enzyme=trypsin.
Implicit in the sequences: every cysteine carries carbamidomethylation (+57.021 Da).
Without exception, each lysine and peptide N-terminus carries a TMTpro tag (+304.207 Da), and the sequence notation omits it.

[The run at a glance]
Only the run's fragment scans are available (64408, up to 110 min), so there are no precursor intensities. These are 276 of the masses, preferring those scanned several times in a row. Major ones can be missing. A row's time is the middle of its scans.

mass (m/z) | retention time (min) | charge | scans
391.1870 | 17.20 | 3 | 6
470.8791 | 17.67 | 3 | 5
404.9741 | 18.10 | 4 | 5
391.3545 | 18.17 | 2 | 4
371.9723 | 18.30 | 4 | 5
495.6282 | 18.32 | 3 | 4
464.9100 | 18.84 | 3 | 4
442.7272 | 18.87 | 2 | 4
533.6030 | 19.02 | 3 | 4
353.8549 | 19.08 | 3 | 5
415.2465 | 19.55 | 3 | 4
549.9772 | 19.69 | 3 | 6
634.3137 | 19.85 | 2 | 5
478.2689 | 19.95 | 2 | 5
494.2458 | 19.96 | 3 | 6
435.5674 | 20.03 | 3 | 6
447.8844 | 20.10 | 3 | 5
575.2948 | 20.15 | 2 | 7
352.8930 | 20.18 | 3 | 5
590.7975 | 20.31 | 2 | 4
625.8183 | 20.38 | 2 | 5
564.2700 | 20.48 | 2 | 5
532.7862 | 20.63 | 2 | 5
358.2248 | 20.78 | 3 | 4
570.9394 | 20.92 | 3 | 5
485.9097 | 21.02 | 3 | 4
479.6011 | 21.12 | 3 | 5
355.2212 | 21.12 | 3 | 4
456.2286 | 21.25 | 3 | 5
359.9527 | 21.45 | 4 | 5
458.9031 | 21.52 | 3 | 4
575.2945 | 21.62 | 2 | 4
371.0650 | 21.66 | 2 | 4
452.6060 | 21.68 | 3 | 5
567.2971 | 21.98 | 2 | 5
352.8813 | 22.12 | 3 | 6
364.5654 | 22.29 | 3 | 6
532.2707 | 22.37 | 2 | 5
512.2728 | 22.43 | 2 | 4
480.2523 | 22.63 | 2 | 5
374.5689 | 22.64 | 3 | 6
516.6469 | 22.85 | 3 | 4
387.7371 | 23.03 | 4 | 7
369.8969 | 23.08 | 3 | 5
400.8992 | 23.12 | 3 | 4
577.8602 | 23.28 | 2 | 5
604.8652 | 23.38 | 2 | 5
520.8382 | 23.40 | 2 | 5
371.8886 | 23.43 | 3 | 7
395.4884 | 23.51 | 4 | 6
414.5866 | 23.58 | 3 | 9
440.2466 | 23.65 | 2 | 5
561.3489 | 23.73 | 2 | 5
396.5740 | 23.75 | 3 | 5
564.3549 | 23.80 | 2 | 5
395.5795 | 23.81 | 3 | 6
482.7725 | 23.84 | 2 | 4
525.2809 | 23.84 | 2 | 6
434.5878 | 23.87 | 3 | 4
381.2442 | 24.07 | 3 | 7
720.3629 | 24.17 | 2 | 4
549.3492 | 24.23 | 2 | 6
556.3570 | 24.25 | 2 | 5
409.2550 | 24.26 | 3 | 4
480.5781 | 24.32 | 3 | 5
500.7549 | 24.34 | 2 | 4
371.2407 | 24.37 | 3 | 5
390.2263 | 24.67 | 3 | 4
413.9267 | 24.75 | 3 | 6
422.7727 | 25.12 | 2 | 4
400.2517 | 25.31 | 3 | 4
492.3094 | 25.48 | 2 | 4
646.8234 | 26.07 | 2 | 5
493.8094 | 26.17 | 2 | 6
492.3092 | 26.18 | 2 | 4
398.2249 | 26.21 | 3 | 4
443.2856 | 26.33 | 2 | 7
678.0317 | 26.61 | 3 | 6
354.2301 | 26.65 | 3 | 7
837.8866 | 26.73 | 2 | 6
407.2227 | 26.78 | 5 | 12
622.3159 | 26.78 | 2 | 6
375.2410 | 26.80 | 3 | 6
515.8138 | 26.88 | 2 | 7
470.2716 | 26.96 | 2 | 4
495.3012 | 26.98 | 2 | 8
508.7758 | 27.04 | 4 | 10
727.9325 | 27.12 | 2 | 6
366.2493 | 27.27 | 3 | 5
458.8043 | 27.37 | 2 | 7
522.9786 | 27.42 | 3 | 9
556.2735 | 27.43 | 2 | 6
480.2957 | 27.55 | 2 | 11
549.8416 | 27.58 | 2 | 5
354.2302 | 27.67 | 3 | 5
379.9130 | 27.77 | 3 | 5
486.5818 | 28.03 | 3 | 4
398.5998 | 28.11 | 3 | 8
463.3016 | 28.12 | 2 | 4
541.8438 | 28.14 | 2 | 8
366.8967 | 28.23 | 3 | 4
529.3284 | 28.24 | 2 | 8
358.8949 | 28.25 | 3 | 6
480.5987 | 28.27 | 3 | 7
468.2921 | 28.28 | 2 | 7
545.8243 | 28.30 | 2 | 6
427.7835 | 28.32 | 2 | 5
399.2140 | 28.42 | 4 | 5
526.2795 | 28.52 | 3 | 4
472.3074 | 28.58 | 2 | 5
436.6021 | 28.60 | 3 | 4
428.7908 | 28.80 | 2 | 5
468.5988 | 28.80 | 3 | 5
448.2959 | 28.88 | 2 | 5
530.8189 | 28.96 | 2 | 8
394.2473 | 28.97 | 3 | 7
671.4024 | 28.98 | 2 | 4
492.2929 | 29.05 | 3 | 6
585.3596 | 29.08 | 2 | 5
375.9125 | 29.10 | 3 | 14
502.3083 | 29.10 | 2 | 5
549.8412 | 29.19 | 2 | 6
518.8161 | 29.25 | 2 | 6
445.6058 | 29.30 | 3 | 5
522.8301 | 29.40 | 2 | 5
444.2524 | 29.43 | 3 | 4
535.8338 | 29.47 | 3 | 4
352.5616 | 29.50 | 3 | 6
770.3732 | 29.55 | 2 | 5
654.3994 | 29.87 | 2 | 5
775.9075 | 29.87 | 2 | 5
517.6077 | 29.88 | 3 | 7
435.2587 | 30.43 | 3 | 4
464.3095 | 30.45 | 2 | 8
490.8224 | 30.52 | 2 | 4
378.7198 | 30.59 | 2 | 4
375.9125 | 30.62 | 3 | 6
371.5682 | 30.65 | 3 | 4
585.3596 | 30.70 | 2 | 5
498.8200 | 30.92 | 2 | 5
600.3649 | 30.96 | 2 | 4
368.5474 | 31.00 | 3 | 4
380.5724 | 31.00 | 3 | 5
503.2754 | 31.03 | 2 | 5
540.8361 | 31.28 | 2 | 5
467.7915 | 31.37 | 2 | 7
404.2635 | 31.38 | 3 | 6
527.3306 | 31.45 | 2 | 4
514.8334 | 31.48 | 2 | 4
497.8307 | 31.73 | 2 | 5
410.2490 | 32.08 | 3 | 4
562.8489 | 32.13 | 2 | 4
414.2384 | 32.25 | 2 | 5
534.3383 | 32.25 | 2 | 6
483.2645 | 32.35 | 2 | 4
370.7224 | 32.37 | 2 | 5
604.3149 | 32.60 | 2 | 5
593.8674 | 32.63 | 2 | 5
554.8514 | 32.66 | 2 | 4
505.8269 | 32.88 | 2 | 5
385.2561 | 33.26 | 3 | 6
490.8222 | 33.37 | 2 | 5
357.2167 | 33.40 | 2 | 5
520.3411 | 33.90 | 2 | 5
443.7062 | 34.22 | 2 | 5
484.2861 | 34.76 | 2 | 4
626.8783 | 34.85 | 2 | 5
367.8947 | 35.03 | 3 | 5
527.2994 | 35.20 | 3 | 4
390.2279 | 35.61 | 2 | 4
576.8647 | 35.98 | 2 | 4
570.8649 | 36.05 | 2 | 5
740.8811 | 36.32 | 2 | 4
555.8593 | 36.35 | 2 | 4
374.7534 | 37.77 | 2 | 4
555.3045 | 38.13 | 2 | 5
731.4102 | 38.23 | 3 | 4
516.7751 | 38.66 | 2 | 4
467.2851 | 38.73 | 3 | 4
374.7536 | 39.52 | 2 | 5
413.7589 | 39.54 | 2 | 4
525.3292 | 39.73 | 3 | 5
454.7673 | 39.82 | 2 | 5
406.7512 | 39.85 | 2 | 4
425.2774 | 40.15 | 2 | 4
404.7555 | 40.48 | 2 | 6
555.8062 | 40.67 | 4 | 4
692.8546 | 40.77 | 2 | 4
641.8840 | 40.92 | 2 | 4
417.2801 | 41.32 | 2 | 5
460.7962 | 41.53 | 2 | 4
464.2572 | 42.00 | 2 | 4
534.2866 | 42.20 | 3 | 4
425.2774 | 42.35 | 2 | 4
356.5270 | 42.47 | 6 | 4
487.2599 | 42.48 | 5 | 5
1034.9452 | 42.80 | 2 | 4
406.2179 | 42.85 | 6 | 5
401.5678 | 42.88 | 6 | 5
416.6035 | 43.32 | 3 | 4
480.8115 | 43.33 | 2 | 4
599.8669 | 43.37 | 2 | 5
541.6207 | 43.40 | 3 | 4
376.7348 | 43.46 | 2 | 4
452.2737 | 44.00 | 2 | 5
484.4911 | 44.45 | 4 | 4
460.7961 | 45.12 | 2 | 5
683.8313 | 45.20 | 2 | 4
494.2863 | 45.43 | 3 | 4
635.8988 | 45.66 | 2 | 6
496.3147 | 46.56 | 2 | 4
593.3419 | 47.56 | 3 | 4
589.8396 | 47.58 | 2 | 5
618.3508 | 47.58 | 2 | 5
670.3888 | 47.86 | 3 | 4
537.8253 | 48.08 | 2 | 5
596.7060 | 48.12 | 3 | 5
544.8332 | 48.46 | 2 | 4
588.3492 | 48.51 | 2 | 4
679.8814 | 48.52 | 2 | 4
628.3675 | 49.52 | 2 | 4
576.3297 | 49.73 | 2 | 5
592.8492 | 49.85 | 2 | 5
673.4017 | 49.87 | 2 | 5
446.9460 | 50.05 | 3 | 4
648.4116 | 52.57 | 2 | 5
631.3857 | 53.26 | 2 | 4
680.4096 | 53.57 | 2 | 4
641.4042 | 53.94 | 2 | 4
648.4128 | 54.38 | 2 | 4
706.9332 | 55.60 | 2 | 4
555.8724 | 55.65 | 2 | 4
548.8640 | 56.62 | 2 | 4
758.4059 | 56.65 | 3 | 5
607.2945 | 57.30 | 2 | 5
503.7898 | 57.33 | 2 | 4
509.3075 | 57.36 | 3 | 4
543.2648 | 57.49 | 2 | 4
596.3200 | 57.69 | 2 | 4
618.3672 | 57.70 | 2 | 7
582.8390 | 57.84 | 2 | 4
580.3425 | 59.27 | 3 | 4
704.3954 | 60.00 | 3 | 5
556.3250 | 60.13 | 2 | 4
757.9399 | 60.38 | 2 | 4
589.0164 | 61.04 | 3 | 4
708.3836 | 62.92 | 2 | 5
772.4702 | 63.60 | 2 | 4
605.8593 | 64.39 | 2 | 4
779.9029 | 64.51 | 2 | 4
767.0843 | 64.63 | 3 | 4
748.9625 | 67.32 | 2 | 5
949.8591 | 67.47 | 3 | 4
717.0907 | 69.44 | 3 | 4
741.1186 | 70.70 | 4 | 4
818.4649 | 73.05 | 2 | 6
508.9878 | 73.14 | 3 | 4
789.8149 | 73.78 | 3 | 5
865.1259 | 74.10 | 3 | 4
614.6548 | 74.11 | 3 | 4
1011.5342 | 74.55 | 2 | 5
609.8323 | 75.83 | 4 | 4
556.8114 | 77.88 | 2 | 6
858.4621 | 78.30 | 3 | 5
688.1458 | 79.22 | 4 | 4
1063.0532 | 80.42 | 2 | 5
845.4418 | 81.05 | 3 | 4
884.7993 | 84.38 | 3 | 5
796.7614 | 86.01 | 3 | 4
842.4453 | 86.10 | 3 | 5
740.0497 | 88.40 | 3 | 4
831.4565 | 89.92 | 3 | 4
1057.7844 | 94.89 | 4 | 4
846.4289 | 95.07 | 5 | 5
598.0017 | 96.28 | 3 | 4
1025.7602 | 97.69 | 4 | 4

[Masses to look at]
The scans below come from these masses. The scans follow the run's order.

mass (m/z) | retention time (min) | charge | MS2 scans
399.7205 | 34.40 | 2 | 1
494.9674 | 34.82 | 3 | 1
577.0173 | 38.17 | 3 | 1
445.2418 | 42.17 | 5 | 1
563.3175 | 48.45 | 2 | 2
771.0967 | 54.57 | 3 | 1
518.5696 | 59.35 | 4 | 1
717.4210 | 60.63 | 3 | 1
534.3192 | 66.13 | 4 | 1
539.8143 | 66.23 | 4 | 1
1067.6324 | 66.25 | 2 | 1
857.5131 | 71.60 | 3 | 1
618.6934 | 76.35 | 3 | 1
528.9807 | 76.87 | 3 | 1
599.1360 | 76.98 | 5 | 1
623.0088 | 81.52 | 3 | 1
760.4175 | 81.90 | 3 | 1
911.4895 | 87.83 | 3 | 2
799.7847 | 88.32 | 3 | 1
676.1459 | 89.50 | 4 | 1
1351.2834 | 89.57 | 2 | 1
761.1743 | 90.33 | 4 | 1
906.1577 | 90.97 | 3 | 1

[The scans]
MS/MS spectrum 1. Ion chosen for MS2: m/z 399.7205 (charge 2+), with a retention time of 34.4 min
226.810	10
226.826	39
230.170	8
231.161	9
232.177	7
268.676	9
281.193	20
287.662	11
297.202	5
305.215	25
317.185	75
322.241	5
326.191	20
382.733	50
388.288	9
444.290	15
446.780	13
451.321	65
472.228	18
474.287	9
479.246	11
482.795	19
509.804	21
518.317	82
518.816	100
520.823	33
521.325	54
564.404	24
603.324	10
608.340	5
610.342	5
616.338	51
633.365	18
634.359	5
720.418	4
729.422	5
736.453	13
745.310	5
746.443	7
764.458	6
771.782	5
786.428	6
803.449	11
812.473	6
Sequence: unidentified

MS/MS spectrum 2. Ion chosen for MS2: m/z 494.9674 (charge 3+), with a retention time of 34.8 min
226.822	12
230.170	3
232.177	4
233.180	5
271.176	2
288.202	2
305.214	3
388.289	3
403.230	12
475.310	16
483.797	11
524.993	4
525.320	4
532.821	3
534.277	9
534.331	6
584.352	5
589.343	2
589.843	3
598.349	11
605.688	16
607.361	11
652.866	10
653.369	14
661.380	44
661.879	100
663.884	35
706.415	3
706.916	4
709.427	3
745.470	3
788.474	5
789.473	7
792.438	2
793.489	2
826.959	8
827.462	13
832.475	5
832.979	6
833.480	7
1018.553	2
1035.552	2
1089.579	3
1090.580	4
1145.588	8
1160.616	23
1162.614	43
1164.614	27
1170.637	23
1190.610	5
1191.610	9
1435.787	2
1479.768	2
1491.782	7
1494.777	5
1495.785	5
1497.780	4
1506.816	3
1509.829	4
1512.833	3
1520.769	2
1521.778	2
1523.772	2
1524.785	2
Sequence: NDKTQLR
Probability: 90%
Other candidates: none
Annotated peaks: 271.176 is y2-NH3 | 288.202 is y2 | 305.214 is intact tag | 475.310 is y5 2+ | 483.797 is b3 2+ | 525.320 is b4-H2O 2+ | 532.821 is y6 2+ | 534.277 is b2 | 589.343 is b5-H2O 2+ | 589.843 is b5-NH3 2+ | 598.349 is b5 2+

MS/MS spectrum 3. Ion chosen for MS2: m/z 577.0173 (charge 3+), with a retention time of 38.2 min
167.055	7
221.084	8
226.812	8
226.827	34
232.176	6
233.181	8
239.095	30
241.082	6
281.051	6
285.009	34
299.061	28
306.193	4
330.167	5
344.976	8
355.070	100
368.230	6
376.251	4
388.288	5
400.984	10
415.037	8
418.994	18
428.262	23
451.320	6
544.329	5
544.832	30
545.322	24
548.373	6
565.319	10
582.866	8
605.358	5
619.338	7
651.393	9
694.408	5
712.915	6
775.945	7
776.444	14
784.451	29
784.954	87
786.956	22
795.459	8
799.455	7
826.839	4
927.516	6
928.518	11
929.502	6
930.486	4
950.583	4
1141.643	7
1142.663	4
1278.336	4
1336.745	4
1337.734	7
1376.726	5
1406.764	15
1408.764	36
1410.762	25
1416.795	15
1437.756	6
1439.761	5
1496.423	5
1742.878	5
Sequence: ANEIKHPVGR
Probability: 90%
Other candidates: none
Annotated peaks: 376.251 is b1 | 428.262 is y4 | 565.319 is y5 | 582.866 is b5 2+ | 619.338 is b3 | 651.393 is b6 2+

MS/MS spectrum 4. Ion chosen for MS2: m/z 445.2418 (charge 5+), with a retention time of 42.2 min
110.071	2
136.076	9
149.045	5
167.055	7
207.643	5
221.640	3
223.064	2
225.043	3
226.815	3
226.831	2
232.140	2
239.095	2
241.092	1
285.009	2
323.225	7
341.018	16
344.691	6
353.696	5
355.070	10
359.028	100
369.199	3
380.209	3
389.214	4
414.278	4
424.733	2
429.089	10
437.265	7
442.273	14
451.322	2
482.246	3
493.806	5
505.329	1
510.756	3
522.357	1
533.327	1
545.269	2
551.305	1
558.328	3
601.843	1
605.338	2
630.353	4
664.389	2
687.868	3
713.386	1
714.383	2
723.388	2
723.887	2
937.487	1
Sequence: no peptide assigned

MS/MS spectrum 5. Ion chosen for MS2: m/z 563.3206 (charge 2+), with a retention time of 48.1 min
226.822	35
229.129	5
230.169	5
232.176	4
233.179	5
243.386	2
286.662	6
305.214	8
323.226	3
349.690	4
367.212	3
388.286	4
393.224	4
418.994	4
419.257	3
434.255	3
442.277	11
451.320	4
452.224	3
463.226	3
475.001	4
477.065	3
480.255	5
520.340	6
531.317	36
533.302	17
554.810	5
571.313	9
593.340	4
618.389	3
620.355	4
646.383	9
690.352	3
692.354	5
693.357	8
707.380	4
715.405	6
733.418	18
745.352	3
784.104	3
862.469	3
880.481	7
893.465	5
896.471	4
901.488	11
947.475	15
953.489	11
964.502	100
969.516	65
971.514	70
Sequence: NNLSFAR
Probability: 99%
Other candidates: none
Annotated peaks: 229.129 is y2-NH3 | 305.214 is intact tag | 393.224 is y3 | 419.257 is b1 | 463.226 is y4-NH3 | 480.255 is y4 | 533.302 is b2 | 554.810 is precursor-NH3 2+ | 593.340 is y5 | 618.389 is a3 | 646.383 is b3 | 690.352 is y6-NH3 | 707.380 is y6 | 715.405 is b4-H2O | 733.418 is b4 | 862.469 is b5-H2O | 880.481 is b5

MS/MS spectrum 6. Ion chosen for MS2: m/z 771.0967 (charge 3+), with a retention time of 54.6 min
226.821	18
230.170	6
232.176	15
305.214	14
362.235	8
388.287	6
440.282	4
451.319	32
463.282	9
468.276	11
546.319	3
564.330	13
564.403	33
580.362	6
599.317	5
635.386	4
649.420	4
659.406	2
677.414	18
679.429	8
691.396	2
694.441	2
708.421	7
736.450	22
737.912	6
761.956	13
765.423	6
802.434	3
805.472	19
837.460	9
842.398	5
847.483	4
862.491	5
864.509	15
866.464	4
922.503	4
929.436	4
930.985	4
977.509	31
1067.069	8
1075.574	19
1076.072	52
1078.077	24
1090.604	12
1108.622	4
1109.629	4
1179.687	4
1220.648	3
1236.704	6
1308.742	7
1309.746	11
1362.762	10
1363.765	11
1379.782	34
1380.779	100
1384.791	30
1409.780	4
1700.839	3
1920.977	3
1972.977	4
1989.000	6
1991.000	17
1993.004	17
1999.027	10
Sequence: YMENSLKEQEK
Probability: 90%
Other candidates: none
Annotated peaks: 305.214 is intact tag | 440.282 is a1 | 451.319 is y1 | 468.276 is b1 | 580.362 is y2 | 599.317 is b2 | 635.386 is y5 2+ | 691.396 is y3-NH3 | 708.421 is y3 | 737.912 is b7 2+ | 765.423 is precursor-NH3 3+ | 802.434 is b8 2+ | 837.460 is y4 | 842.398 is b4 | 866.464 is b9 2+ | 922.503 is y10 2+ | 929.436 is b5 | 930.985 is b10 2+
Probable co-eluting peptide: GTTLQGDLK/2 at m/z 770.96, with 463.282 is b2 | 564.330 is b3 | 564.403 is y2 | 677.414 is b4 | 679.429 is y3 | 736.450 is y4 | 805.472 is b5 | 862.491 is b6 | 864.509 is y5 | 1090.604 is b8 | 1179.687 is y8

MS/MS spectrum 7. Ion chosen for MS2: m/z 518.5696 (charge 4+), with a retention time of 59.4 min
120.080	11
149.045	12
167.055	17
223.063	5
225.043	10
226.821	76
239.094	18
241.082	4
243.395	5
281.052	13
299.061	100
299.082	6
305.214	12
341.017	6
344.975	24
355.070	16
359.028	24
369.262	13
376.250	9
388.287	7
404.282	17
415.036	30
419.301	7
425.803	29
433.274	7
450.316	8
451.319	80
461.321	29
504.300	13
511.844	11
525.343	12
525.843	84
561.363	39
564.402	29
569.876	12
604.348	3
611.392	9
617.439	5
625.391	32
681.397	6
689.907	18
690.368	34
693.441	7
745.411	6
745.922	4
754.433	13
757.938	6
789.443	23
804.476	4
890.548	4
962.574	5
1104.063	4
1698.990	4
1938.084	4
Sequence: KLAEAQEELK
Probability: 99%
Other candidates: none
Annotated peaks: 305.214 is intact tag | 369.262 is b1 2+ | 425.803 is b2 2+ | 451.319 is y1 | 461.321 is b3 2+ | 525.843 is b4 2+ | 561.363 is b5 2+ | 564.402 is y2 | 625.391 is b6 2+ | 681.397 is b7-NH3 2+ | 689.907 is b7 2+ | 693.441 is y3 | 745.922 is b8-NH3 2+ | 754.433 is b8 2+ | 804.476 is y4-H2O

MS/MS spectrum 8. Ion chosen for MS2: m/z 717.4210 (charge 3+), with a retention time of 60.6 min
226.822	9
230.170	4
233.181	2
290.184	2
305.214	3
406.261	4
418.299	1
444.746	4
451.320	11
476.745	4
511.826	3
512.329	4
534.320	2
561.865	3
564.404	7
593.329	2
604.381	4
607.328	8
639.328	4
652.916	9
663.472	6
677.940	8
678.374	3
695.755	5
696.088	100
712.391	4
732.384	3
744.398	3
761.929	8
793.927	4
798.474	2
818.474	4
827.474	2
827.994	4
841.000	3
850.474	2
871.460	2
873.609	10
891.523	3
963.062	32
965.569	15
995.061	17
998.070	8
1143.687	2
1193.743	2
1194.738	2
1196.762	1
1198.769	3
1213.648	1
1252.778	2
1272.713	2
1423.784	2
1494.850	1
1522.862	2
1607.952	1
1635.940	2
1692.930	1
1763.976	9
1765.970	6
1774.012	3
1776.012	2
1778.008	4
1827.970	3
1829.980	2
Sequence: TGAM[Oxidation]DRPVEPIVIK
Probability: 99%
Other candidates: none
Annotated peaks: 305.214 is intact tag | 406.261 is b1 | 451.320 is y1 | 476.745 is b6 2+ | 534.320 is b3 | 564.404 is y2 | 639.328 is b9 2+ | 663.472 is y3 | 677.940 is y9 2+ | 696.088 is precursor-CH4SO 3+ | 732.384 is b5-CH4SO | 744.398 is b11 2+ | 793.927 is b12 2+ | 850.474 is b13 2+ | 873.609 is y5 | 1198.769 is y8 | 1213.648 is b9-CH4SO | 1423.784 is b11-CH4SO | 1522.862 is b12-CH4SO | 1635.940 is b13-CH4SO

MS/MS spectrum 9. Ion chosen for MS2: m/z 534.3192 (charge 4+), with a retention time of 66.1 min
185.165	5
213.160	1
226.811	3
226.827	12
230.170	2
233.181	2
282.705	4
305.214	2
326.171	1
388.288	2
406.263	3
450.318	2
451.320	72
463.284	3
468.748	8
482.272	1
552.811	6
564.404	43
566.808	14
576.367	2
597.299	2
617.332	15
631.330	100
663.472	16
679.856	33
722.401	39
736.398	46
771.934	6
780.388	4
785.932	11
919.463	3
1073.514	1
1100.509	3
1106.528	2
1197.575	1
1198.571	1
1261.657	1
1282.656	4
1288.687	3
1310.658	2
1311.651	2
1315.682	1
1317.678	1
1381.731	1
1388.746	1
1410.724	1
Relative to scan 8, the neutral mass is about 15.99 Da lighter. The peaks in common include scan 8's b1, y1, y2 and y3. Moved by the same mass, divided by the ion's charge: scan 8's b6 2+ to 468.748, b9 2+ to 631.330, b11 2+ to 736.398, b12 2+ to 785.932.
Sequence: TGAMDRPVEPIVIK
Probability: 99%
Other candidates: none
Annotated peaks: 185.165 is IV-CO internal | 213.160 is IV internal | 282.705 is y2 2+ | 305.214 is intact tag | 326.171 is PVE internal | 406.263 is b1 | 451.320 is y1 | 463.284 is b2 | 468.748 is b6 2+ | 482.272 is RPVE internal | 564.404 is y2 | 566.808 is b8 2+ | 631.330 is b9 2+ | 663.472 is y3 | 679.856 is b10 2+ | 736.398 is b11 2+ | 780.388 is b5 | 785.932 is b12 2+ | 919.463 is b6-NH3 | 1261.657 is b9

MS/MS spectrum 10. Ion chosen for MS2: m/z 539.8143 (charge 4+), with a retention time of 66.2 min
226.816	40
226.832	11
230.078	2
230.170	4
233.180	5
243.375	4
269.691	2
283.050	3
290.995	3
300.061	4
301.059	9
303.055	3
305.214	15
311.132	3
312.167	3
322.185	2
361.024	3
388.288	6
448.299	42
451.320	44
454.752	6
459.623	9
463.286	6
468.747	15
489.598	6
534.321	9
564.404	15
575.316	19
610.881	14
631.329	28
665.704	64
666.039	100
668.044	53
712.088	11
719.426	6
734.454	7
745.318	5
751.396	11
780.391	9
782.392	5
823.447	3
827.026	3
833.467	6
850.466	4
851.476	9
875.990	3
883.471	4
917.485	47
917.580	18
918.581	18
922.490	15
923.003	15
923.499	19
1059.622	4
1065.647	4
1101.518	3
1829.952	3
Sequence: not identified

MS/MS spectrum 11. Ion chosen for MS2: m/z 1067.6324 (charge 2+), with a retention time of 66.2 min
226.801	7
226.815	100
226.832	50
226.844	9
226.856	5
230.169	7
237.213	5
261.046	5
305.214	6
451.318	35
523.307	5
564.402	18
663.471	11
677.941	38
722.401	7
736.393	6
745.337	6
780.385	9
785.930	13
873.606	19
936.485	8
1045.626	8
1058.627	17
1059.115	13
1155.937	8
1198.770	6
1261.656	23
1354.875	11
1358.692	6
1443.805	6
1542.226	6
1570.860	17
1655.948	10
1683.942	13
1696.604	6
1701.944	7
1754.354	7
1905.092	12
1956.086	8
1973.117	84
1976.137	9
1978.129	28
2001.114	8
The same neutral mass as scan 9, at another charge and at about the same time. Shared peaks include that scan's b5, b9, b11 2+, b12 2+, y1, y2 and y3.
Sequence: TGAMDRPVEPIVIK
Probability: 99%
Other candidates: none
Annotated peaks: 305.214 is intact tag | 451.318 is y1 | 564.402 is y2 | 663.471 is y3 | 677.941 is y9 2+ | 736.393 is b11 2+ | 780.385 is b5 | 785.930 is b12 2+ | 873.606 is y5 | 936.485 is b6 | 1058.627 is precursor-H2O 2+ | 1059.115 is precursor-NH3 2+ | 1198.770 is y8 | 1261.656 is b9 | 1354.875 is y9 | 1358.692 is b10 | 1570.860 is b12 | 1655.948 is a13 | 1683.942 is b13

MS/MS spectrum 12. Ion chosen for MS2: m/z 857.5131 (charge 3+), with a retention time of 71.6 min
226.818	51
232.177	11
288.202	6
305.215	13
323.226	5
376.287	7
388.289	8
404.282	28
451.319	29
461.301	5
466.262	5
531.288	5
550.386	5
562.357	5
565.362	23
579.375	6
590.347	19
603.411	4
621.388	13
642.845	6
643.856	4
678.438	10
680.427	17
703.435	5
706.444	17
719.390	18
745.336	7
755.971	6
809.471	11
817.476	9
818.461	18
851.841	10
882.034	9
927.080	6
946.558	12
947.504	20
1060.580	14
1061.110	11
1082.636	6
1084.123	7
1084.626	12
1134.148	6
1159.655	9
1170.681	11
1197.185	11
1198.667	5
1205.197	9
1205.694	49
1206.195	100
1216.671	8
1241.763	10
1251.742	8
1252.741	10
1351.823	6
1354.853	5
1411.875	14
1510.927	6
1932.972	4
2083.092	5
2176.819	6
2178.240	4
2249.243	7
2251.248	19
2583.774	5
Sequence: VGEEVEIVGIKETQK
Probability: 99%
Other candidates: none
Annotated peaks: 305.215 is intact tag | 376.287 is a1 | 404.282 is b1 | 451.319 is y1 | 461.301 is b2 | 562.357 is a3 | 579.375 is y2 | 590.347 is b3 | 603.411 is GIK internal | 621.388 is y5 2+ | 680.427 is y3 | 706.444 is y7 2+ | 719.390 is b4 | 755.971 is y8 2+ | 809.471 is y4 | 818.461 is b5 | 851.841 is precursor-NH3 3+ | 947.504 is b6 | 1060.580 is b7 | 1084.123 is y14 2+ | 1084.626 is y14 2+ isotope | 1159.655 is b8 | 1198.667 is b9-H2O | 1216.671 is b9 | 1241.763 is y5 | 1354.853 is y6 | 1411.875 is y7 | 1510.927 is y8

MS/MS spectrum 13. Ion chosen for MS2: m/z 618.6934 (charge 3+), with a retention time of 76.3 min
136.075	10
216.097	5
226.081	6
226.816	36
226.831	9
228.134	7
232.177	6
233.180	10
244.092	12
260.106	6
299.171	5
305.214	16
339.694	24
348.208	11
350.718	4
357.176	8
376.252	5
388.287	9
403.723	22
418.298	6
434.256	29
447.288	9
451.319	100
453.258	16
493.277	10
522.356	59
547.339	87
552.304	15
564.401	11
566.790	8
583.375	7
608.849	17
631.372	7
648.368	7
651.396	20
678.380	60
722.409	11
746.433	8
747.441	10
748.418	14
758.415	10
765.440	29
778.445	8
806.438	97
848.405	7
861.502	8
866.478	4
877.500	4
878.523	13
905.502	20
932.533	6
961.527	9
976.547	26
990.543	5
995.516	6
Sequence: EIMQVALNQ[Deamidated]AK
Probability: 98%
Other candidates: none
Annotated peaks: 216.097 is NQ[Deamidated]-CO internal | 228.134 is QV internal | 244.092 is NQ[Deamidated] internal | 260.106 is MQ internal | 299.171 is QVA internal | 305.214 is intact tag | 357.176 is LNQ[Deamidated] internal | 434.256 is b1 | 451.319 is y1 | 522.356 is y2 | 547.339 is b2 | 651.396 is y3 | 678.380 is b3 | 748.418 is y4-NH3 | 765.440 is y4 | 778.445 is a4 | 806.438 is b4 | 861.502 is y5-NH3 | 878.523 is y5 | 905.502 is b5 | 932.533 is y6-NH3 | 976.547 is b6

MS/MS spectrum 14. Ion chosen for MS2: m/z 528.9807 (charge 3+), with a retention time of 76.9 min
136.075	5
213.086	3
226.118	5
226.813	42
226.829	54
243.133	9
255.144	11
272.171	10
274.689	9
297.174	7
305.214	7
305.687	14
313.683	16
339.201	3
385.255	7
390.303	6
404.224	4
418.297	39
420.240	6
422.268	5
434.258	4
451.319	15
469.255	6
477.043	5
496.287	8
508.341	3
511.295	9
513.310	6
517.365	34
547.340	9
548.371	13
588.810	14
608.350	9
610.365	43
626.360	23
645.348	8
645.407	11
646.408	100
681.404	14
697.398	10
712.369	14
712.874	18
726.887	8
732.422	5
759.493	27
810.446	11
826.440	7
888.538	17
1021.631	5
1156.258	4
Sequence: IVELEAP[Oxidation]QLPR
Probability: 75%
Other candidates: none
Annotated peaks: 243.133 is EL internal | 255.144 is y2-NH3 | 272.171 is y2 | 305.214 is intact tag | 313.683 is y5 2+ | 339.201 is QLP internal | 385.255 is y3 | 390.303 is a1 | 418.297 is b1 | 496.287 is y4-NH3 | 513.310 is y4 | 517.365 is b2 | 626.360 is y5 | 646.408 is b3 | 697.398 is y6 | 759.493 is b4 | 826.440 is y7 | 888.538 is b5

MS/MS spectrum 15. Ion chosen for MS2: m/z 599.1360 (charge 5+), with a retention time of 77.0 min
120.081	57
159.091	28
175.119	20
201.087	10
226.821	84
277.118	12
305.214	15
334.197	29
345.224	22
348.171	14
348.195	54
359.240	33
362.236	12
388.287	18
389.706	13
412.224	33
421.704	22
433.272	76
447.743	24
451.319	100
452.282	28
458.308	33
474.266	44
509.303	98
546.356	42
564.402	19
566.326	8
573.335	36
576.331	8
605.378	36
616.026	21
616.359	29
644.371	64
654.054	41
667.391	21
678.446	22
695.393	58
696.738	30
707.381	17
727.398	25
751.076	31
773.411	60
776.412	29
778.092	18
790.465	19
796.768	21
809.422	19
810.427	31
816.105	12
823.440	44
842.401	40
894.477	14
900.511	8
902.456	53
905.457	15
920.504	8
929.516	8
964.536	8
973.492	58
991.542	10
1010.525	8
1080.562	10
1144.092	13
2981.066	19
Sequence: GALDDEQLKESIRDAHFIGLR
Probability: 99%
Other candidates: none
Annotated peaks: 120.081 is imm. F | 175.119 is y1 | 305.214 is intact tag | 345.224 is y3 | 362.236 is b1 | 433.272 is b2 | 458.308 is y4 | 546.356 is b3 | 605.378 is y5 | 616.026 is y13 3+ | 616.359 is y13 3+ isotope | 707.381 is y12 2+ | 776.412 is b5 | 816.105 is y18 3+ | 905.457 is b6

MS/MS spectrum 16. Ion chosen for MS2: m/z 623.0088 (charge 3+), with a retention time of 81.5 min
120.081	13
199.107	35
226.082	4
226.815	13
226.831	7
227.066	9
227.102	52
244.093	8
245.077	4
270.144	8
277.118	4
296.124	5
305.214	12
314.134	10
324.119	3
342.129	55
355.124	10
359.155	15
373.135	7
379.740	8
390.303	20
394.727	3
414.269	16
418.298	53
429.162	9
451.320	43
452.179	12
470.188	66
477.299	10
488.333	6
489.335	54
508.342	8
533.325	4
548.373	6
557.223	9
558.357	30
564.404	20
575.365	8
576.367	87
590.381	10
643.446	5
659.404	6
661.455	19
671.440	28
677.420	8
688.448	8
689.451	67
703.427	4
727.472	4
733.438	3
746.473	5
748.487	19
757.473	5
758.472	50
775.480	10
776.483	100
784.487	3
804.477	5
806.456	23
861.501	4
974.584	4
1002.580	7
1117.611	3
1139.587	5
Sequence: not identified

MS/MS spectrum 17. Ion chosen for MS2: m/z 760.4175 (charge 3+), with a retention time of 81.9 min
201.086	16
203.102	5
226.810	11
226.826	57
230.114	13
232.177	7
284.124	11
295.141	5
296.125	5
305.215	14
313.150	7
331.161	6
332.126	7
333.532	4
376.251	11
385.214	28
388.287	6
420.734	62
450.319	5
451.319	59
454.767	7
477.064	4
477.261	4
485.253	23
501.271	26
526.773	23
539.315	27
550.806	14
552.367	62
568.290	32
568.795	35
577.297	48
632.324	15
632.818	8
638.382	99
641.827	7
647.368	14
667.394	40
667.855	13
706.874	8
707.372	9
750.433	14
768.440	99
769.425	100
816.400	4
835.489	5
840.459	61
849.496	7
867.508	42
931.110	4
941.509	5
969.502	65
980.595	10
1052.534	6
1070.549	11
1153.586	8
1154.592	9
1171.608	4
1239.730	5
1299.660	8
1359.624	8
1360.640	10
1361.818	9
Sequence: AYVMAETTQLVTDTK
Probability: 99%
Other candidates: none
Annotated peaks: 201.086 is AE internal | 203.102 is TT internal | 230.114 is TQ internal | 305.215 is intact tag | 313.150 is TTQ-H2O internal | 331.161 is TTQ internal | 332.126 is MAE internal | 376.251 is b1 | 451.319 is y1 | 539.315 is b2 | 552.367 is y2 | 638.382 is b3 | 647.368 is y9-NH3 2+ | 667.394 is y3 | 750.433 is y4-H2O | 768.440 is y4 | 769.425 is b4 | 840.459 is b5 | 849.496 is y5-H2O | 867.508 is y5 | 941.509 is a6 | 969.502 is b6 | 980.595 is y6 | 1052.534 is b7-H2O | 1070.549 is b7 | 1153.586 is b8-H2O | 1154.592 is b8-H2O isotope | 1171.608 is b8 | 1299.660 is b9

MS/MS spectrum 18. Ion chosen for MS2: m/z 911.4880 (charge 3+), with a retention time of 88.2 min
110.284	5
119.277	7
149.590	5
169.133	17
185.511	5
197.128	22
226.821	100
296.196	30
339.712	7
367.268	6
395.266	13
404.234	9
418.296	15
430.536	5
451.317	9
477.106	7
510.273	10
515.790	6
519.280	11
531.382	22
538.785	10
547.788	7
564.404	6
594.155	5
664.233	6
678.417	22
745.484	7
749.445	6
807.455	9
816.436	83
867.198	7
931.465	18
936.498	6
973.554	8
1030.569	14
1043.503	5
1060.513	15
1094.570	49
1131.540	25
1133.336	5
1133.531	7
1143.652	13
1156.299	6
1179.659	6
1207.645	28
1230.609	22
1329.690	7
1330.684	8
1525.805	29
Sequence: LLM[Oxidation]EETGIPVVVAEDPLTCVAR
Probability: 99%
Other candidates: none
Annotated peaks: 169.133 is PV-CO internal | 197.128 is PV internal | 296.196 is PVV internal | 395.266 is PVVV internal | 418.296 is b1 | 531.382 is b2 | 678.417 is b3 | 807.455 is b4 | 816.436 is y7 | 931.465 is y8 | 936.498 is b5 | 973.554 is b6-CH4SO | 1030.569 is b7-CH4SO | 1060.513 is y9 | 1094.570 is b7 | 1131.540 is y10 | 1143.652 is b8-CH4SO | 1179.659 is a8 | 1207.645 is b8 | 1230.609 is y11 | 1329.690 is y12 | 1330.684 is y12 isotope | 1525.805 is y14

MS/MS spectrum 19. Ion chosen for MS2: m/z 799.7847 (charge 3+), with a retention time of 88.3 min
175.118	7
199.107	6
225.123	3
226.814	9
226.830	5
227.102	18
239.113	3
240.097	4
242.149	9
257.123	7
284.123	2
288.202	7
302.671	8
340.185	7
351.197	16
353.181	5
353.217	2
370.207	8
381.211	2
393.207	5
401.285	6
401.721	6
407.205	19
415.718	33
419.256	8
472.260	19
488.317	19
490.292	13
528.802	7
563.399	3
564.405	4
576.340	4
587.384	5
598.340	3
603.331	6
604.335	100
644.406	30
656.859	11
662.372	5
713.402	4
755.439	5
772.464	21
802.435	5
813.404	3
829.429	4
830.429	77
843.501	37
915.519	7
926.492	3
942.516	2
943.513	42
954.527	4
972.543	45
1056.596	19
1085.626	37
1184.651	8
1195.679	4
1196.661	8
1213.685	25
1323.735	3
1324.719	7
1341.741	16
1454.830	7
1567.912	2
Sequence: NANPEILQQLEAQGVSILR
Probability: 99%
Other candidates: none
Annotated peaks: 175.118 is y1 | 199.107 is PE-CO internal | 227.102 is PE internal | 242.149 is LQ internal | 257.123 is QQ internal | 288.202 is y2 | 340.185 is PEI internal | 370.207 is LQQ internal | 401.285 is y3 | 419.256 is b1 | 488.317 is y4 | 490.292 is b2 | 576.340 is a3 | 587.384 is y5 | 598.340 is y11-H2O 2+ | 604.335 is b3 | 644.406 is y6 | 662.372 is y12-H2O 2+ | 755.439 is y7-NH3 | 772.464 is y7 | 802.435 is a5 | 813.404 is b5-NH3 | 830.429 is b5 | 843.501 is y8 | 915.519 is a6 | 926.492 is b6-NH3 | 943.513 is b6 | 954.527 is y17 2+ | 972.543 is y9 | 1056.596 is b7 | 1085.626 is y10 | 1184.651 is b8 | 1195.679 is y11-H2O | 1196.661 is y11-NH3 | 1213.685 is y11 | 1323.735 is y12-H2O | 1324.719 is y12-NH3 | 1341.741 is y12 | 1454.830 is y13 | 1567.912 is y14

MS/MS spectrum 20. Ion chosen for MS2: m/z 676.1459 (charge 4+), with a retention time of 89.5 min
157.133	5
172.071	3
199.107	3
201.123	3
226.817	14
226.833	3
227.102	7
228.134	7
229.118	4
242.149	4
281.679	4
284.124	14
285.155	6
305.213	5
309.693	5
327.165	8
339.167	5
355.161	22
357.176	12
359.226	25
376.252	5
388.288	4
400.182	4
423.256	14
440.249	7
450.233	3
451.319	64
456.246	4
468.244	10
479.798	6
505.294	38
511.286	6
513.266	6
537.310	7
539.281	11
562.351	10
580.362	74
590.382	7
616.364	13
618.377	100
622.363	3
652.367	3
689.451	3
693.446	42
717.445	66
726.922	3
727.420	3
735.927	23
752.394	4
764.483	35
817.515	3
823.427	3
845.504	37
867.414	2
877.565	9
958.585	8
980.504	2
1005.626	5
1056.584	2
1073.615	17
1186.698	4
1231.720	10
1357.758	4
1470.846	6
Sequence: AEIVQLDLGNLPEGALALEK
Probability: 99%
Other candidates: none
Annotated peaks: 172.071 is GN internal | 199.107 is PE-CO internal | 201.123 is LD-CO internal | 227.102 is PE internal | 228.134 is VQ internal | 229.118 is LD internal | 242.149 is QL internal | 281.679 is y2-H2O 2+ | 284.124 is PEG internal | 285.155 is LGN internal | 305.213 is intact tag | 355.161 is PEGA internal | 357.176 is QLD internal | 376.252 is b1 | 400.182 is DLGN internal | 451.319 is y1 | 456.246 is VQLD internal | 468.244 is PEGAL internal | 505.294 is b2 | 539.281 is PEGALA internal | 562.351 is y2-H2O | 580.362 is y2 | 590.382 is a3 | 616.364 is y9 2+ | 618.377 is b3 | 689.451 is a4 | 693.446 is y3 | 717.445 is b4 | 764.483 is y4 | 817.515 is a5 | 845.504 is b5 | 877.565 is y5 | 958.585 is b6 | 1005.626 is y7 | 1056.584 is b7-NH3 | 1073.615 is b7 | 1186.698 is b8 | 1231.720 is y9 | 1357.758 is b10 | 1470.846 is b11

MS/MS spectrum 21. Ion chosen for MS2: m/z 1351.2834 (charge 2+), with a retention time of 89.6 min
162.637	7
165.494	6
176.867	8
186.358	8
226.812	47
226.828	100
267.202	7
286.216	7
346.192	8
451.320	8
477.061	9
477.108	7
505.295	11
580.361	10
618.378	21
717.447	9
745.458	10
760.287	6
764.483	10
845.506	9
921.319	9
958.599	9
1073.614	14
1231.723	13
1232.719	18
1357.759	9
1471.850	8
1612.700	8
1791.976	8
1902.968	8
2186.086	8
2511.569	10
Same neutral mass as scan 20, in a different charge state and at about the same time. Recurring here: that scan's b4, b5, b7, b10, y1, y2, y4 and y9.
Sequence: AEIVQLDLGNLPEGALALEK
Probability: 99%
Other candidates: none
Annotated peaks: 451.320 is y1 | 505.295 is b2 | 580.361 is y2 | 618.378 is b3 | 717.447 is b4 | 764.483 is y4 | 845.506 is b5 | 1073.614 is b7 | 1231.723 is y9 | 1232.719 is y9 isotope | 1357.759 is b10

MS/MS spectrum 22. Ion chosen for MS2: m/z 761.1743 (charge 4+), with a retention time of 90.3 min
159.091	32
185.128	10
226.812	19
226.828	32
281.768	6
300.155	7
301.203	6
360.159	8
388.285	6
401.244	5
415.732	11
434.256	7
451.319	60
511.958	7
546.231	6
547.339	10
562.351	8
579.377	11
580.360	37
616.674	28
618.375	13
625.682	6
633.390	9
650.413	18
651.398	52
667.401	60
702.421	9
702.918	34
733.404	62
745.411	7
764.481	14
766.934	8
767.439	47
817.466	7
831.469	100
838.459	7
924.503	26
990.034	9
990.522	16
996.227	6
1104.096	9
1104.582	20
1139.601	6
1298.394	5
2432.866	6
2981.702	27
Sequence: EIADPAKAEQWMLDALAQ[Deamidated]K
Probability: 70%
Other candidates: EIADPAKAEQWMIDALAQ[Deamidated]K, 25%
Leucine and isoleucine cannot be told apart here.
Annotated peaks for the leading candidate: 159.091 is imm. W | 185.128 is IA internal | 300.155 is IAD internal | 360.159 is MLD internal | 434.256 is b1 | 451.319 is y1 | 547.339 is b2 | 562.351 is y2-H2O | 580.360 is y2 | 618.375 is b3 | 633.390 is y3-H2O | 651.398 is y3 | 667.401 is b7 2+ | 702.918 is b8 2+ | 733.404 is b4 | 764.481 is y4 | 767.439 is b9 2+ | 831.469 is b10 2+ | 924.503 is b11 2+ | 990.034 is b12 2+ | 1139.601 is b15 2+

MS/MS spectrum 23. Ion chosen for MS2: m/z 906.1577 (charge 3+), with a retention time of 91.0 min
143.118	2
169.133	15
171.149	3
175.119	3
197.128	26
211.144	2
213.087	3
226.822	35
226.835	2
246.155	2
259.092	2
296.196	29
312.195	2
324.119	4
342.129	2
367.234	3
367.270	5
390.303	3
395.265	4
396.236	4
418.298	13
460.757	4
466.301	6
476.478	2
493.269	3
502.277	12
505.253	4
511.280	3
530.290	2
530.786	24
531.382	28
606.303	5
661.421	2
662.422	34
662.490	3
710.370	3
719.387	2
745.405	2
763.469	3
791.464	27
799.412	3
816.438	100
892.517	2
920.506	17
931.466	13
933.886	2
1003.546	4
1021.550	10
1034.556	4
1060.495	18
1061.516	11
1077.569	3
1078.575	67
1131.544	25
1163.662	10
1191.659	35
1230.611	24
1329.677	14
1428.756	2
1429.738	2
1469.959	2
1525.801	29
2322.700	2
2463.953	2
Compared with scan 18, this peptide measures about 15.99 Da lighter. Recurring here: that scan's b1, b2, y7, y8, y10, y11, y12 and y14. Shifted by that mass: that scan's b3 to 662.422, b4 to 791.464, b5 to 920.506, b7 to 1078.575, b8 to 1191.659.
Sequence: LLMEETGIPVVVAEDPLTCVAR
Probability: 99%
Other candidates: none
Annotated peaks: 169.133 is PV-CO internal | 175.119 is y1 | 197.128 is PV internal | 211.144 is IP internal | 213.087 is DP internal | 246.155 is y2 | 259.092 is EE internal | 296.196 is PVV internal | 324.119 is EDP-H2O internal | 342.129 is EDP internal | 367.234 is GIPV internal | 390.303 is a1 | 395.265 is PVVV internal | 418.298 is b1 | 466.301 is PVVVA internal | 505.253 is y4 | 531.382 is b2 | 606.303 is y5 | 662.422 is b3 | 719.387 is y6 | 763.469 is a4 | 791.464 is b4 | 799.412 is y7-NH3 | 816.438 is y7 | 892.517 is a5 | 920.506 is b5 | 931.466 is y8 | 1003.546 is b6-H2O | 1021.550 is b6 | 1078.575 is b7 | 1131.544 is y10 | 1163.662 is a8 | 1191.659 is b8 | 1230.611 is y11 | 1329.677 is y12 | 1428.756 is y13 | 1525.801 is y14

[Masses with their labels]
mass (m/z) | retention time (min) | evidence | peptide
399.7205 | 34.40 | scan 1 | unknown
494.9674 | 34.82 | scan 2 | NDKTQLR
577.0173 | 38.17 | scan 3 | ANEIKHPVGR
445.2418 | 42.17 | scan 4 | unknown
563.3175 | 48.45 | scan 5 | NNLSFAR
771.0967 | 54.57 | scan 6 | YMENSLKEQEK
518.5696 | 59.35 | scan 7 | KLAEAQEELK
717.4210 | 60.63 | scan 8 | TGAM[Oxidation]DRPVEPIVIK
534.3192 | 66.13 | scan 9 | TGAMDRPVEPIVIK
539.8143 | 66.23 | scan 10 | unknown
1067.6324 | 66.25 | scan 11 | TGAMDRPVEPIVIK
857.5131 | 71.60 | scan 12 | VGEEVEIVGIKETQK
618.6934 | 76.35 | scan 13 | EIMQVALNQ[Deamidated]AK
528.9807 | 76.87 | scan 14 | IVELEAP[Oxidation]QLPR (uncertain)
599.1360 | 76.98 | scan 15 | GALDDEQLKESIRDAHFIGLR
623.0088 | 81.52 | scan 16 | unknown
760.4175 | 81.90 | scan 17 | AYVMAETTQLVTDTK
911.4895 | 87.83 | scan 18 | LLM[Oxidation]EETGIPVVVAEDPLTCVAR
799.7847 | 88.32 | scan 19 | NANPEILQQLEAQGVSILR
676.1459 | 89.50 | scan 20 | AEIVQLDLGNLPEGALALEK
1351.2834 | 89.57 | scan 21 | AEIVQLDLGNLPEGALALEK
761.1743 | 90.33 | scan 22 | EIADPAKAEQWMLDALAQ[Deamidated]K (I or L uncertain)
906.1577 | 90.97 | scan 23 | LLMEETGIPVVVAEDPLTCVAR